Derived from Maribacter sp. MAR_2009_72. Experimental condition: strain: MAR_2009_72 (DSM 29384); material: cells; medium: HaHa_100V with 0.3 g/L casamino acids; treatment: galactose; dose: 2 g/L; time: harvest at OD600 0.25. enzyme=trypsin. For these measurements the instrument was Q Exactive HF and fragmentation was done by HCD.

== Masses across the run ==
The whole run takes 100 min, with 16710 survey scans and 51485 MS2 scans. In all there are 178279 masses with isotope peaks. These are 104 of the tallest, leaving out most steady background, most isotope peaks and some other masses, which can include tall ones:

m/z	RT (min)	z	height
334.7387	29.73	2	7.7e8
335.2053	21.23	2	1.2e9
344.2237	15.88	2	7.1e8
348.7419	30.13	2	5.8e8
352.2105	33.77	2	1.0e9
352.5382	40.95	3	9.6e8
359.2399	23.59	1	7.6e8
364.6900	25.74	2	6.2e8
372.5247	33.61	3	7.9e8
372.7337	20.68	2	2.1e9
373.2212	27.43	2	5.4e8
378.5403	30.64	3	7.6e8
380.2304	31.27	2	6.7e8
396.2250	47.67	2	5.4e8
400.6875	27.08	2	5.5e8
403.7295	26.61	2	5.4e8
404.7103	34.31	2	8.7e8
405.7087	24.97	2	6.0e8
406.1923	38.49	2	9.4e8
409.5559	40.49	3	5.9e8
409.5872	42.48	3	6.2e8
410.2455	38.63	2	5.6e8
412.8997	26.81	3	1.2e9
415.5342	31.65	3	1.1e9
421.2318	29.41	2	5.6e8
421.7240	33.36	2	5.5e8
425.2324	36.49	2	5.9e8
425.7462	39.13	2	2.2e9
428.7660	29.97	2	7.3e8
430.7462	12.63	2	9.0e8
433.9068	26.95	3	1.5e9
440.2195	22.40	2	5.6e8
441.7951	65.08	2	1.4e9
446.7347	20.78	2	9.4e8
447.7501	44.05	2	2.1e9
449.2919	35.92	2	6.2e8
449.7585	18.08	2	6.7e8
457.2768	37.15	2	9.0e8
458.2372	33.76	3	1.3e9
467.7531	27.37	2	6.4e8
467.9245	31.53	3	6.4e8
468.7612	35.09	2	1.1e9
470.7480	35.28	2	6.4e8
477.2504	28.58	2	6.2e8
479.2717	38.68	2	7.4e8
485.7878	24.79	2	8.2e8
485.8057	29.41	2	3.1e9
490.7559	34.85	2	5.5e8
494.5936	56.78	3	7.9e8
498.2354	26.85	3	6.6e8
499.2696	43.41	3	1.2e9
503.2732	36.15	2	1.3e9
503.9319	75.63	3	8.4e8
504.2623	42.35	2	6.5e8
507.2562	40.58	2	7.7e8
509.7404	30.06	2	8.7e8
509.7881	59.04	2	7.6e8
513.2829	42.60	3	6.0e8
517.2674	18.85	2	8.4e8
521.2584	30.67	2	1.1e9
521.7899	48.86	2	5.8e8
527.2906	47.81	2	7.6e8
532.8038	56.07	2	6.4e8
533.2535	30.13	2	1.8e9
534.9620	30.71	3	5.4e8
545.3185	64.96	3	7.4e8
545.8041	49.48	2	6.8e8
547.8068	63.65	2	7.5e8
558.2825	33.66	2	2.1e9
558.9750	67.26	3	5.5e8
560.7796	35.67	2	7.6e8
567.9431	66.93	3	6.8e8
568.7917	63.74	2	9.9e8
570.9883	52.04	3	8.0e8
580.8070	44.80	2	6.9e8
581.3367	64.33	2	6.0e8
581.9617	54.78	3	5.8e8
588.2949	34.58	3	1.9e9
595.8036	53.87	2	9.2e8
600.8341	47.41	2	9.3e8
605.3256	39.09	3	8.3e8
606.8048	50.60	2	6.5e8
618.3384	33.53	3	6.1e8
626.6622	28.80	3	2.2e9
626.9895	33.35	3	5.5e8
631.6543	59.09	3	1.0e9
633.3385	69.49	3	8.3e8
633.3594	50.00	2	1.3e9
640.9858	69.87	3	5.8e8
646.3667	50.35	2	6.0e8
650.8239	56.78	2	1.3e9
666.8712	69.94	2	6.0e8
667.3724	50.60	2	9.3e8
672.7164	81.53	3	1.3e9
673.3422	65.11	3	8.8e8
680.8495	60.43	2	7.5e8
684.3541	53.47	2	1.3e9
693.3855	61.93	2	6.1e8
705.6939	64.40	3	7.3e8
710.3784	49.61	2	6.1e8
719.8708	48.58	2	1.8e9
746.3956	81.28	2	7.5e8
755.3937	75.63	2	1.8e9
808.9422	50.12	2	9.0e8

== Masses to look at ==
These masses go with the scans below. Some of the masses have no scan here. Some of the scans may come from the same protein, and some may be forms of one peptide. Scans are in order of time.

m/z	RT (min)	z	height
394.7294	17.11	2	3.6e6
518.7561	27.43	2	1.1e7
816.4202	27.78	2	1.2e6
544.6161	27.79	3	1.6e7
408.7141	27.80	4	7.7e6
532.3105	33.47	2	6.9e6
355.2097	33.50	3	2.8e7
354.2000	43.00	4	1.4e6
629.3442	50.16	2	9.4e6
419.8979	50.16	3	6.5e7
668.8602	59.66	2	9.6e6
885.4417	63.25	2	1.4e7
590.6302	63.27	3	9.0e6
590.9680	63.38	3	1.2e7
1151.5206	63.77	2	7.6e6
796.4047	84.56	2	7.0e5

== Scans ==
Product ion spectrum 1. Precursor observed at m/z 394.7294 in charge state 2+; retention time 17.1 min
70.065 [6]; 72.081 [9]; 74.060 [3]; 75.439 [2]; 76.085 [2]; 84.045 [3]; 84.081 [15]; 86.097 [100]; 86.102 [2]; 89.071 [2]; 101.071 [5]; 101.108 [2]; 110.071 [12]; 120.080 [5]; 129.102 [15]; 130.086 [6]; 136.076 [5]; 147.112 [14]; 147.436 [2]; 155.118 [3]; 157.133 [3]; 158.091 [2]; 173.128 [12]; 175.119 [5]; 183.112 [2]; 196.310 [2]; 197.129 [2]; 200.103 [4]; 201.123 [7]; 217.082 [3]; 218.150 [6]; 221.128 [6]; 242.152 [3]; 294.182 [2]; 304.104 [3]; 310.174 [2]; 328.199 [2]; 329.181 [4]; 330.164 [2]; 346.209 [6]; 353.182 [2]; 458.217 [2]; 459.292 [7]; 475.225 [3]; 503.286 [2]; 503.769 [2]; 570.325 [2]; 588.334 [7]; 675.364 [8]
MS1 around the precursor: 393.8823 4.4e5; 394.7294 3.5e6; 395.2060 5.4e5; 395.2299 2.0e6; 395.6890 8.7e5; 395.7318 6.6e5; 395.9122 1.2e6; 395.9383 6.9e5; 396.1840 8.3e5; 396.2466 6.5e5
Explained peaks:
84.045: Imm-E-18
84.081: Imm-K-17
86.097: Imm-L/I
101.071: Imm-Q
101.108: Imm-K
129.102: y1-18
130.086: y1-17
147.112: y1
173.128: a2
183.112: b2-18
200.103: int QA
201.123: b2
217.082: int SE
218.150: y2
242.152: int IQ
328.199: y3-18
329.181: y3-17
330.164: b3
346.209: y3
459.292: y4
570.325: y5-18
588.334: y5
675.364: y6
Assignment: LSEIQAK (99%)

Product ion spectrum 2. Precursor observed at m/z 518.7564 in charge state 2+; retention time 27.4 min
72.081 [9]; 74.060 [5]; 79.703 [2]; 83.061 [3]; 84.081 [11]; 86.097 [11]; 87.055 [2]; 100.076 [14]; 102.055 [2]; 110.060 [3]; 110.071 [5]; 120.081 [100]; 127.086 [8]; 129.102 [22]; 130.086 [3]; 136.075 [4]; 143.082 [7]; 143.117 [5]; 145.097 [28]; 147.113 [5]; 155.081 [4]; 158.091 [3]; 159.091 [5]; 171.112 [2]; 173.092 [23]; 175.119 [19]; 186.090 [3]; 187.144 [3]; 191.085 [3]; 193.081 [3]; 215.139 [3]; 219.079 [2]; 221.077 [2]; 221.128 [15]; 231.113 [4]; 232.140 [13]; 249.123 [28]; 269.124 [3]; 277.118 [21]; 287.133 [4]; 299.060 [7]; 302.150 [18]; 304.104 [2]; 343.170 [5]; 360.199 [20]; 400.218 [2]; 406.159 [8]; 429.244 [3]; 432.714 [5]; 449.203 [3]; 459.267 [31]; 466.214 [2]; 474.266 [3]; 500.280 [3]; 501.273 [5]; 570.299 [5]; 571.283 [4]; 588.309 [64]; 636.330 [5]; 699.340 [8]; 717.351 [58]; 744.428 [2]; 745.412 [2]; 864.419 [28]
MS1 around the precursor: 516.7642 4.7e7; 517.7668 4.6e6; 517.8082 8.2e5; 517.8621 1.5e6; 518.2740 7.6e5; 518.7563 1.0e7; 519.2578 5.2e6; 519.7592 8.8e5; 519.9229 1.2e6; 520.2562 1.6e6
Explained peaks:
72.081: Imm-V
74.060: Imm-T
102.055: Imm-E
120.081: Imm-F
145.097: a2
155.081: b2-18
158.091: y1-17
173.092: b2
175.119: y1
221.128: int TF-28
231.113: int TF-18
232.140: y2
249.123: int TF
277.118: int FE
302.150: b3-18
343.170: y3-17
360.199: y3
406.159: int FEE
432.714: y7(2+)
449.203: b4
459.267: y4
570.299: y5-18
571.283: y5-17
588.309: y5
699.340: y6-18
717.351: y6
864.419: y7
Assignment: ATFEEVQGR (99%)

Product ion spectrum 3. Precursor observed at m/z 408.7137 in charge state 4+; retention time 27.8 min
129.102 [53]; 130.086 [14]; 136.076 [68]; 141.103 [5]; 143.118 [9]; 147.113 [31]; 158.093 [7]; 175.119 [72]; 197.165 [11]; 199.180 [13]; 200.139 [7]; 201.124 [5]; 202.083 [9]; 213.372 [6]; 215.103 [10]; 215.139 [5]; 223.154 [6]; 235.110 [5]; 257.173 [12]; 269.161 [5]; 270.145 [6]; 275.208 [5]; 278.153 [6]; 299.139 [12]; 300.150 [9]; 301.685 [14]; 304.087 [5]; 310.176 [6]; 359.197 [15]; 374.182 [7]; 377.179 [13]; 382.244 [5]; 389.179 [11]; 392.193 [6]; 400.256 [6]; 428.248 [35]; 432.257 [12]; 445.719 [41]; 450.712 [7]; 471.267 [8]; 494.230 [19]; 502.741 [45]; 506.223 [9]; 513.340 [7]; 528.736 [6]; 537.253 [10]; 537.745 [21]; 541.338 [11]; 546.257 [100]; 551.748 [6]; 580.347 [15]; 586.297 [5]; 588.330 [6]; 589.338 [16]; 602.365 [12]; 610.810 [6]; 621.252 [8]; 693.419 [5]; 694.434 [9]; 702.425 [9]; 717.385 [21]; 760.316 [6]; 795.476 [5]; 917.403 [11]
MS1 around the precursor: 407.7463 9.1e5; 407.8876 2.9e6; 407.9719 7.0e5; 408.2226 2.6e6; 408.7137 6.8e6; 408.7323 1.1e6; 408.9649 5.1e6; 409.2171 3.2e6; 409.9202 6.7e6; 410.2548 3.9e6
Explained peaks:
158.093: y1-17
175.119: y1
201.124: int IS
202.083: int SN
377.179: y3
389.179: y6(2+)
400.256: a4
428.248: b4
445.719: y7(2+)
471.267: int SNIR
494.230: y8-17(2+)
502.741: y8(2+)
506.223: y4
513.340: a5
537.253: y9-18(2+)
537.745: y9-17(2+)
541.338: b5
546.257: y9(2+)
621.252: y5
760.316: y6-17
Assignment: KIEGISNIRDESDR (99%)

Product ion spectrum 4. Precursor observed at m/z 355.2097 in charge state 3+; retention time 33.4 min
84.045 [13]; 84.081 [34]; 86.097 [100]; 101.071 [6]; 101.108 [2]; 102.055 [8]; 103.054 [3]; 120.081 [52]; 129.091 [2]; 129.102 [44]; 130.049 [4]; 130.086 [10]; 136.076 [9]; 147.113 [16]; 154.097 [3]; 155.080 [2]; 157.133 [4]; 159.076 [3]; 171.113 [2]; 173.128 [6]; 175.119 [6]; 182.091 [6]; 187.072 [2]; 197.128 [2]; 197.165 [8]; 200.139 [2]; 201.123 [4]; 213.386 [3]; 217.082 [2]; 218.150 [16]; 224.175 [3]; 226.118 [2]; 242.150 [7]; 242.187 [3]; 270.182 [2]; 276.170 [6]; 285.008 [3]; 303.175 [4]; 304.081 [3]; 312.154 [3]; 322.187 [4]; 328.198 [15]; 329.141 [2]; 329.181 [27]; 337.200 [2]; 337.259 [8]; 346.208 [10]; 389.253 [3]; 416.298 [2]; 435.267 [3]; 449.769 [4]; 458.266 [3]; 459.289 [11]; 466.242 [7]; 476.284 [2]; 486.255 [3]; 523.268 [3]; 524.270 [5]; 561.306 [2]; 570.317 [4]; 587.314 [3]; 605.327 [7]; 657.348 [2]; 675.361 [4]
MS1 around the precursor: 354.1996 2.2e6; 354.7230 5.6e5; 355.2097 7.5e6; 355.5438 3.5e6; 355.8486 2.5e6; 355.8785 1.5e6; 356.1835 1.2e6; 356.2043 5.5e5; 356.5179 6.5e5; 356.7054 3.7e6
Against scan 1, the neutral mass is about 275.16 Da heavier. Recurring here: scan 1's y1, y2, y3, y4 and y6. Shifted by that mass: that scan's b2 to 476.284 (b4 here), b3 to 605.327 (b5 here).
Explained peaks:
84.045: Imm-E-18
84.081: Imm-K-17
86.097: Imm-L/I
101.071: Imm-Q
101.108: Imm-K
102.055: Imm-E
120.081: Imm-F
129.102: y1-18
130.086: y1-17
147.113: y1
200.139: y2-18
201.123: y2-17
217.082: int SE
218.150: y2
242.150: int IQ
242.187: int KL
276.170: b2
328.198: y3-18
329.181: y3-17
346.208: y3
389.253: b3
449.769: y8-18(2+)
459.289: y4
476.284: b4
570.317: y5-18
587.314: b5-18
605.327: b5
657.348: y6-18
675.361: y6
Assignment: FKLSEIQAK (99%)

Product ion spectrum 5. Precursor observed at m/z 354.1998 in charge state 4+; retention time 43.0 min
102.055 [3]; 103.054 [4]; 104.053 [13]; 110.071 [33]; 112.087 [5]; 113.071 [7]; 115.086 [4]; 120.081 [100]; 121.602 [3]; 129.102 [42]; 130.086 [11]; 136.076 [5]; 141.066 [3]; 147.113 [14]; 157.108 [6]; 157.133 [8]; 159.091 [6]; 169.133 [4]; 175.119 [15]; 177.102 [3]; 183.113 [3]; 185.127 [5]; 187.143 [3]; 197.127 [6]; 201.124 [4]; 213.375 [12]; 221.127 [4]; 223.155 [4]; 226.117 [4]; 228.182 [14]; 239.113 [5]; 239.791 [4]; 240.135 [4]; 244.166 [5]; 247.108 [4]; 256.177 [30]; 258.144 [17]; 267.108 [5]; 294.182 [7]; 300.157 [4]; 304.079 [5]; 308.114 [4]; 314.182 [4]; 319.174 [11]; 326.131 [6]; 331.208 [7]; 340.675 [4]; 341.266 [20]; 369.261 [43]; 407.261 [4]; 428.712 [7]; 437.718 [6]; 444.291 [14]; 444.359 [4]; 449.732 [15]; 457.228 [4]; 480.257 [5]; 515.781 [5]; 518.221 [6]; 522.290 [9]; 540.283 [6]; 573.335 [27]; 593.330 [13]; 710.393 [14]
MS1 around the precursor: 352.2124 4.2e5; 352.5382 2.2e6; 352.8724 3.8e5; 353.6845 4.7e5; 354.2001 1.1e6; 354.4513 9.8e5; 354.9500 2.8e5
Explained peaks:
102.055: Imm-E
104.053: Imm-M
110.071: Imm-H
112.087: Imm-R-17
120.081: b2-17(2+)
157.108: y1-18
175.119: y1
228.182: a2
239.113: int HE-28
256.177: b2
267.108: int HE
300.157: y8(3+)
314.182: y3-17
331.208: y3
341.266: a3
369.261: b3
444.291: y4
449.732: y8(2+)
573.335: y5
710.393: y6
Assignment: RVLFGMHELGVR (99%)

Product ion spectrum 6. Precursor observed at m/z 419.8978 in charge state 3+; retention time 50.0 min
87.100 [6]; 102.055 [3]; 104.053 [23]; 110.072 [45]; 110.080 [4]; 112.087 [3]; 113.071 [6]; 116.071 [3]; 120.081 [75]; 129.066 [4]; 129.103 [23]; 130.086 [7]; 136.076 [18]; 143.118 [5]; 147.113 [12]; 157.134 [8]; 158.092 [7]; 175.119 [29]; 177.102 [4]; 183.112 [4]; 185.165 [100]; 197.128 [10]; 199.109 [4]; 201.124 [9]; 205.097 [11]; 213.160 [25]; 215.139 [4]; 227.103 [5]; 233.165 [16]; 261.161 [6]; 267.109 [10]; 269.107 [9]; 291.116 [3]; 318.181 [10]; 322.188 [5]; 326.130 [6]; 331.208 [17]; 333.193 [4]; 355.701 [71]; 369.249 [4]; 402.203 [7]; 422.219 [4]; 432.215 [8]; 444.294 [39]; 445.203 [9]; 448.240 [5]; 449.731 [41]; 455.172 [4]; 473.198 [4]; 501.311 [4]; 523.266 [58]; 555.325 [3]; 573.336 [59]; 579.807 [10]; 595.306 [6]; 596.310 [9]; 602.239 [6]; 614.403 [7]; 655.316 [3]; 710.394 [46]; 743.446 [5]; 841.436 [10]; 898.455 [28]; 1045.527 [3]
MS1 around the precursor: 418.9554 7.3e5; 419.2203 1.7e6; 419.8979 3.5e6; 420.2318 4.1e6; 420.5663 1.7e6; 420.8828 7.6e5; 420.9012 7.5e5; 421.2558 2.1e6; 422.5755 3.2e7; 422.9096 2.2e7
Relative to scan 5, the neutral mass is about 156.10 Da lighter. Recurring here: that scan's y1, y3, y4, y5, y6 and y8(2+). Shifted by that mass: that scan's b3 to 213.160 (b2 here).
Explained peaks:
102.055: Imm-E
104.053: Imm-M
110.072: Imm-H
112.087: Imm-R-17
120.081: Imm-F
158.092: y1-17
175.119: y1
177.102: int FG-28
185.165: a2
205.097: int FG
213.160: b2
233.165: int LF-28
261.161: int LF
267.109: int HE
269.107: int MH
318.181: int LFG
326.130: int GMH
331.208: y3
355.701: y6(2+)
444.294: y4
449.731: y8(2+)
455.172: int GMHE
473.198: int FGMH
523.266: y9(2+)
555.325: y5-18
573.336: y5
579.807: y10(2+)
710.394: y6
841.436: y7
898.455: y8
1045.527: y9
Assignment: VLFGMHELGVR (99%)

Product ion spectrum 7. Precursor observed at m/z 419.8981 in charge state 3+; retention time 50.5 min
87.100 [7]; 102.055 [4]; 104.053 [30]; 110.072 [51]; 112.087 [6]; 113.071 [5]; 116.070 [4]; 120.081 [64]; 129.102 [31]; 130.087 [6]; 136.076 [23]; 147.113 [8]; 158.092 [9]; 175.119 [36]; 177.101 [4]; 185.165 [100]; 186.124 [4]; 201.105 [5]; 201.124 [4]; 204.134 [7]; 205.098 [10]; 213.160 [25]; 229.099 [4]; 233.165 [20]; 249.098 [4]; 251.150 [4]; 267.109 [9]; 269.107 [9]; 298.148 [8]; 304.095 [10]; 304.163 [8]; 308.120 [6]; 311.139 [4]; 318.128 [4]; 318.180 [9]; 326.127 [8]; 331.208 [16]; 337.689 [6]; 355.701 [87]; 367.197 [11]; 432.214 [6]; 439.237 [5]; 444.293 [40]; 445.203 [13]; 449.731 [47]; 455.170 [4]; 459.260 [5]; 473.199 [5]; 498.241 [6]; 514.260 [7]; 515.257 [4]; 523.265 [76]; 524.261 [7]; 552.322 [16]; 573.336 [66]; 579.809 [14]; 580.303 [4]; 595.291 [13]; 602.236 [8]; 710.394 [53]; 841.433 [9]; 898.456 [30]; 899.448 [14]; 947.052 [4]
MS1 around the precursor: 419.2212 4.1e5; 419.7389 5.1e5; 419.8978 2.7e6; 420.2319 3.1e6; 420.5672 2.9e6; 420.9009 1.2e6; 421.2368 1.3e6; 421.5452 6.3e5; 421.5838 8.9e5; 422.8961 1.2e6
The same precursor as scan 6. Shared peaks include scan 6's y5, y6, y6(2+), y7, y8, y8(2+), y9(2+) and y10(2+).
Explained peaks:
102.055: Imm-E
104.053: Imm-M
110.072: Imm-H
112.087: Imm-R-17
120.081: Imm-F
158.092: y1-17
175.119: y1
177.101: int FG-28
185.165: a2
205.098: int FG
213.160: b2
249.098: int HE-18
267.109: int HE
269.107: int MH
318.180: int LFG
326.127: int GMH
331.208: y3
355.701: y6(2+)
444.293: y4
449.731: y8(2+)
455.170: int GMHE
473.199: int FGMH
514.260: y9-18(2+)
523.265: y9(2+)
573.336: y5
579.809: y10(2+)
710.394: y6
841.433: y7
898.456: y8
Assignment: VLFGMHELGVR (99%)

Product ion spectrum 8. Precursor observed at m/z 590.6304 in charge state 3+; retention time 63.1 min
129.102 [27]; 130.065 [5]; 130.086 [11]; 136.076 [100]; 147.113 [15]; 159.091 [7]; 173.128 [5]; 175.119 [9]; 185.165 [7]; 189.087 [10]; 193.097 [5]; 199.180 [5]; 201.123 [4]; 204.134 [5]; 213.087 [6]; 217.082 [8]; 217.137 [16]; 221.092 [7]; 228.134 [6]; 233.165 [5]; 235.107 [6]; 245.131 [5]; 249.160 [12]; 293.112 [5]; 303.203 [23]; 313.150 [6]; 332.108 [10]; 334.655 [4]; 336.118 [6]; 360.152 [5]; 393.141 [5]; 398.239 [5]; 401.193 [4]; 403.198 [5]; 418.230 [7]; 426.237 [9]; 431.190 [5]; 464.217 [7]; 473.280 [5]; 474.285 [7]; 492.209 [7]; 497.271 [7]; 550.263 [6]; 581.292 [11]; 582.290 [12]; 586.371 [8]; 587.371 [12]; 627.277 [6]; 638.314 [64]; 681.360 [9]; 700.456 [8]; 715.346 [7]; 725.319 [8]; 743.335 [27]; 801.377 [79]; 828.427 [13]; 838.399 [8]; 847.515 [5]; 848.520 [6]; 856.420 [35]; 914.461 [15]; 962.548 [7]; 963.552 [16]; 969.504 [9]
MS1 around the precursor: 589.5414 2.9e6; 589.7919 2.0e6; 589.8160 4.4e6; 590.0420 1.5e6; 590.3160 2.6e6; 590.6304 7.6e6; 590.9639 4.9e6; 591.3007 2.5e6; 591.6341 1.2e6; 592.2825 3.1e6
Explained peaks:
129.102: y1-18
130.086: y1-17
136.076: Imm-Y
147.113: y1
193.097: int YG-28
213.087: int PD
221.092: int YG
228.134: int GGI
303.203: y3
313.150: int PTGG
336.118: int GYD
360.152: int PDF
393.141: int GYDG
401.193: y7(2+)
403.198: a4
418.230: y4
426.237: int PTGGI
431.190: b4
581.292: y5
638.314: y6
725.319: b8-18
743.335: b8
801.377: y7
828.427: a9
856.420: b9
914.461: y8
969.504: b10
Assignment: APDFPTGGIIYGYDGVK (99%)

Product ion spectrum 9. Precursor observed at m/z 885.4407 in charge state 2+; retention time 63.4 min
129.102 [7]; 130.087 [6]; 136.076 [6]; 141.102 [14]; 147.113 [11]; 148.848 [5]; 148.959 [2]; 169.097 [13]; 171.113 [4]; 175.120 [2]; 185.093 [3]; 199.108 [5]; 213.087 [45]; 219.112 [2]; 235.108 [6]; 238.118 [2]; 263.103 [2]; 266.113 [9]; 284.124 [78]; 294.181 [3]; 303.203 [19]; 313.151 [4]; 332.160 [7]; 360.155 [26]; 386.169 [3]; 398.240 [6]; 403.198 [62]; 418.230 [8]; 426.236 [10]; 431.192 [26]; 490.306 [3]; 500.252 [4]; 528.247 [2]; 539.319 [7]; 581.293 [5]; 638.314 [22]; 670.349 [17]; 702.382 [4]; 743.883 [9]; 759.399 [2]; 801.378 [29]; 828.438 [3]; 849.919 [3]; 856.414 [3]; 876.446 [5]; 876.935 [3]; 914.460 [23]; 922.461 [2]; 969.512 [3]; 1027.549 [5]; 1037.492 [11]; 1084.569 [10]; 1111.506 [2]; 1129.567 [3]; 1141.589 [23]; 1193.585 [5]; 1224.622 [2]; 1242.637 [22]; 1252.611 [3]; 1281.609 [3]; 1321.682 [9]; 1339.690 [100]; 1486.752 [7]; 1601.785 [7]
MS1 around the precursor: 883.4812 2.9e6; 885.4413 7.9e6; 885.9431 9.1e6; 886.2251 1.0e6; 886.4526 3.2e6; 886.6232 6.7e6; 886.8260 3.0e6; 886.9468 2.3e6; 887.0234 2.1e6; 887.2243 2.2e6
The same neutral mass as scan 8, in a different charge state and at about the same time. Recurring here: scan 8's b10, y1, y3, y4, y5, y6, y7 and y8.
Explained peaks:
129.102: y1-18
130.087: y1-17
136.076: Imm-Y
141.102: a2
147.113: y1
169.097: b2
171.113: int GI
185.093: int PD-28
199.108: int PT
213.087: int PD
235.108: int DF-28
263.103: int DF
266.113: b3-18
284.124: b3
303.203: y3
313.151: int PTGG
360.155: int PDF
403.198: a4
418.230: y4
426.236: int PTGGI
431.192: b4
500.252: a5
528.247: b5
539.319: int PTGGII
581.293: y5
638.314: y6
670.349: y13(2+)
743.883: y14(2+)
801.378: y7
849.919: y16(2+)
856.414: b9
876.935: parent-17(2+)
914.460: y8
969.512: b10
1027.549: y9
1084.569: y10
1141.589: y11
1224.622: y12-18
1242.637: y12
1321.682: y13-18
1339.690: y13
1486.752: y14
1601.785: y15
Assignment: APDFPTGGIIYGYDGVK (99%)

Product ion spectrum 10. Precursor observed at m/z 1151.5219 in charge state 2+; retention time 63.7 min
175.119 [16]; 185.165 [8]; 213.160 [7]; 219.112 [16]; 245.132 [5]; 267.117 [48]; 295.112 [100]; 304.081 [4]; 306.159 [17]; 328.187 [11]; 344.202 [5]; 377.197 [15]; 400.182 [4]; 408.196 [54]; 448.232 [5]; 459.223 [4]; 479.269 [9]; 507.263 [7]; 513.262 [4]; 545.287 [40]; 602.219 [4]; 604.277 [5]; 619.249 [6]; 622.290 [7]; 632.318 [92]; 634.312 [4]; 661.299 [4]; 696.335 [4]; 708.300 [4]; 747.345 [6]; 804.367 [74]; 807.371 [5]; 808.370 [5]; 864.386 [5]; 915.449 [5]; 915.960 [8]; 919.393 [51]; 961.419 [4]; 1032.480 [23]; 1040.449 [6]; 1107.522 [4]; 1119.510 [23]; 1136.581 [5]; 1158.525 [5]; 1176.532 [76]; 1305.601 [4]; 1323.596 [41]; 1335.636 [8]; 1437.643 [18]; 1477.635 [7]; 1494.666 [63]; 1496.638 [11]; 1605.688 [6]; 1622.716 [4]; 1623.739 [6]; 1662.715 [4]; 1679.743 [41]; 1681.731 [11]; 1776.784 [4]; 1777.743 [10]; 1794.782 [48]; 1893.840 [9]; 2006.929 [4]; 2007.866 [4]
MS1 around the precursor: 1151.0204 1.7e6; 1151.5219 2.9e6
Explained peaks:
175.119: y1
185.165: int LV-28
213.160: int LV
245.132: int ML
267.117: a2
295.112: b2
306.159: y2
328.187: int LVD
344.202: int MLV
377.197: y3
400.182: int VDGQ
408.196: b3
448.232: y4
479.269: a4
507.263: b4
545.287: y5
604.277: b5-18
622.290: b5
632.318: y6
661.299: b6-18
747.345: y7
804.367: y8
807.371: b7
808.370: b7+i
864.386: b8
919.393: y9
1032.480: y10
1119.510: y11
1158.525: y12-18
1176.532: y12
1305.601: y13-18
1323.596: y13
1437.643: y14
1477.635: y15-17
1494.666: y15
1605.688: y16-17
1622.716: y16
1662.715: y17-17
1679.743: y17
1777.743: y18-17
1794.782: y18
1893.840: y19
2006.929: y20
Assignment: YMLVDGQGNFGSIDGDSPAAMR at M+1 (99%)

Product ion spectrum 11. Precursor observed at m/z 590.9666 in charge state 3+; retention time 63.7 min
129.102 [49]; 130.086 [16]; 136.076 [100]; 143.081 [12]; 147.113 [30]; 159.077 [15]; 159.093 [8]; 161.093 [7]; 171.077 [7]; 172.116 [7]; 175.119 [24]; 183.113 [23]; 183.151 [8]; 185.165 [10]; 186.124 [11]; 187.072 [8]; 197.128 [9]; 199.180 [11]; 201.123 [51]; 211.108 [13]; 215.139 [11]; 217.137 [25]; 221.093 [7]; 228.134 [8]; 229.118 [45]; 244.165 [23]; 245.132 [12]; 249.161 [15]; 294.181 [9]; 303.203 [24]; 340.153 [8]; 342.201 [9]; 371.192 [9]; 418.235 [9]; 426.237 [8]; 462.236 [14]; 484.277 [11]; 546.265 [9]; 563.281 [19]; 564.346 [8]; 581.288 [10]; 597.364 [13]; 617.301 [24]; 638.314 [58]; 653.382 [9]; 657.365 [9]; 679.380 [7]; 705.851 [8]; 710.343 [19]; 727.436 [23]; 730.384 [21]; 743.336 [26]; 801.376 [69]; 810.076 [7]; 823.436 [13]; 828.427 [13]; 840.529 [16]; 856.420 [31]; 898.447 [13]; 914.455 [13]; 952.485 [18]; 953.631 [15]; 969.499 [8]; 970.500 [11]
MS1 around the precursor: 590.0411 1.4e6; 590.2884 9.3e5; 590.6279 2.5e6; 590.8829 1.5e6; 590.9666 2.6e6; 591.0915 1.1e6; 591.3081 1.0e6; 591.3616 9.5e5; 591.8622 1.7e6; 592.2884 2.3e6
Explained peaks:
129.102: y1-18
130.086: y1-17
136.076: Imm-Y
147.113: y1
228.134: int GGI
303.203: y3
426.237: int PTGGI
563.281: y5-18
581.288: y5
638.314: y6
743.336: b8
801.376: y7
828.427: a9
856.420: b9
914.455: y8
969.499: b10
970.500: b10+i
Assignment: APDFPTGGIIYGYDGVK at M+1 (99%)

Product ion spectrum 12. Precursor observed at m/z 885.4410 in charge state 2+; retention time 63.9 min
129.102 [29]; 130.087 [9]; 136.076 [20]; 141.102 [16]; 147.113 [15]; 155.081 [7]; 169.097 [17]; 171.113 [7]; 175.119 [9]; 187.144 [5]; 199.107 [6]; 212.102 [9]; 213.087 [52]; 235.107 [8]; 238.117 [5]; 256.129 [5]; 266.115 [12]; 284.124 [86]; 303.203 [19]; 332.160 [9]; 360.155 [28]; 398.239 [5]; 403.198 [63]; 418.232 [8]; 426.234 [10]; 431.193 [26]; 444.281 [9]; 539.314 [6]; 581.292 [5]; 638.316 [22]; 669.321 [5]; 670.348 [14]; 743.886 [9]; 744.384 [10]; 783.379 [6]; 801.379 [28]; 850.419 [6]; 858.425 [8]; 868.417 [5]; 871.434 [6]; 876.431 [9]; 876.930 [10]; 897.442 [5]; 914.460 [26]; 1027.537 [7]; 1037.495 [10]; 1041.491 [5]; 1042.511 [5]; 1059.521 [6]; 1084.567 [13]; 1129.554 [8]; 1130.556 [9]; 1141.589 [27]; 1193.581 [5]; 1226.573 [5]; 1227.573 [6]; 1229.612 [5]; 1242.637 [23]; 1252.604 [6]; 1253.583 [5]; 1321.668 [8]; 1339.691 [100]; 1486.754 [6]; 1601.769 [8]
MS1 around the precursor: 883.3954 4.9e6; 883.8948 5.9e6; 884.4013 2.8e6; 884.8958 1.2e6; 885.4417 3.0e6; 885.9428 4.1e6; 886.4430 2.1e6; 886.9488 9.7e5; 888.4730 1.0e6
The same precursor as scan 9. Shared peaks include that scan's y9, y10, y11, y12, y13, y13(2+), y14 and y14(2+).
Explained peaks:
129.102: y1-18
130.087: y1-17
136.076: Imm-Y
141.102: a2
147.113: y1
169.097: b2
171.113: int GI
199.107: int PT
213.087: int PD
256.129: a3
266.115: b3-18
284.124: b3
303.203: y3
360.155: int PDF
403.198: a4
418.232: y4
426.234: int PTGGI
431.193: b4
581.292: y5
638.316: y6
670.348: y13(2+)
743.886: y14(2+)
744.384: y14(2+)+i
801.379: y7
876.431: parent-18(2+)
876.930: parent-17(2+)
897.442: y8-17
914.460: y8
1027.537: y9
1084.567: y10
1141.589: y11
1242.637: y12
1321.668: y13-18
1339.691: y13
1486.754: y14
Assignment: APDFPTGGIIYGYDGVK (99%)

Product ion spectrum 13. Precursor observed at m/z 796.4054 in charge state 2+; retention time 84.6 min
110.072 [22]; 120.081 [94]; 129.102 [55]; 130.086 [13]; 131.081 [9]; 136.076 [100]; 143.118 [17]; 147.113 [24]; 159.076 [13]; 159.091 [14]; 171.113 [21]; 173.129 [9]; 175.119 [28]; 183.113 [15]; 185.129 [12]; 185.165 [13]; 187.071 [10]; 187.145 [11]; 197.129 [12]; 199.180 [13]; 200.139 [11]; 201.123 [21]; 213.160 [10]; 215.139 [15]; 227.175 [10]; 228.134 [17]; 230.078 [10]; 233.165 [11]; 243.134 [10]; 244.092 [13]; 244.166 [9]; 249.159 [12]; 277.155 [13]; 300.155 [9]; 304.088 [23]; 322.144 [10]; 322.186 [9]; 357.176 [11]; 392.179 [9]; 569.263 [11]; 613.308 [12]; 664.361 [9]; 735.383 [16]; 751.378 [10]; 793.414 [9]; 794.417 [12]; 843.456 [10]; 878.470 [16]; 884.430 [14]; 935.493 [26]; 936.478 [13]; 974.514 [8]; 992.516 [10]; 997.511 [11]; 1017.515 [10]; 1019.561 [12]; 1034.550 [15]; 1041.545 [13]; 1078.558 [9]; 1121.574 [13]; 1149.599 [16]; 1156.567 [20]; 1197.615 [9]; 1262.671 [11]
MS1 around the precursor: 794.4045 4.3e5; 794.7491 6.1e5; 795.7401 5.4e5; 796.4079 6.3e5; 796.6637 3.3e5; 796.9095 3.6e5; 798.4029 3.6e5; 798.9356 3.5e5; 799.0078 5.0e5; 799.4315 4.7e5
Explained peaks:
131.081: a2
136.076: Imm-Y
159.076: b2
175.119: y1
322.144: b3
878.470: y8
1041.545: y9
1156.567: y10
Assignment: SAYIDYSMSVIVSR at M+1 (75%)

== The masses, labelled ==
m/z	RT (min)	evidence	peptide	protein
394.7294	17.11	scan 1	LSEIQAK	gyrA
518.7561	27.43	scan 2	ATFEEVQGR	a variant or close relative of gyrA
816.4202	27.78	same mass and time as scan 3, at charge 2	KIEGISNIRDESDR	gyrA
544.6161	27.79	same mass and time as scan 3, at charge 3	KIEGISNIRDESDR	gyrA
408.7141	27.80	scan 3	KIEGISNIRDESDR	gyrA
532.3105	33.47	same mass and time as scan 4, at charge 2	FKLSEIQAK	gyrA
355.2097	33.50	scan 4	FKLSEIQAK	gyrA
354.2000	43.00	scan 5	RVLFGMHELGVR	gyrA
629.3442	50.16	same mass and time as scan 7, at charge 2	VLFGMHELGVR	gyrA
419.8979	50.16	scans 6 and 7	VLFGMHELGVR	gyrA
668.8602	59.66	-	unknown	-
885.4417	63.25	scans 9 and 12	APDFPTGGIIYGYDGVK	gyrA
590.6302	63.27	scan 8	APDFPTGGIIYGYDGVK	gyrA
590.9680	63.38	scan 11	APDFPTGGIIYGYDGVK at M+1	gyrA
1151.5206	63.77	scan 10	YMLVDGQGNFGSIDGDSPAAMR at M+1	gyrA
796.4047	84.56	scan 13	SAYIDYSMSVIVSR at M+1 (uncertain)	gyrA, if the peptide is right

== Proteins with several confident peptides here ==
- Scans 1, 2, 3, 4, 5, 6, 7, 8, 9, 10, 11 and 12: 8 peptides of DNA gyrase subunit A (gyrA, A0A1H4IZP8, Maribacter dokdonensis) or of its close relatives. Scan 13 may belong here too.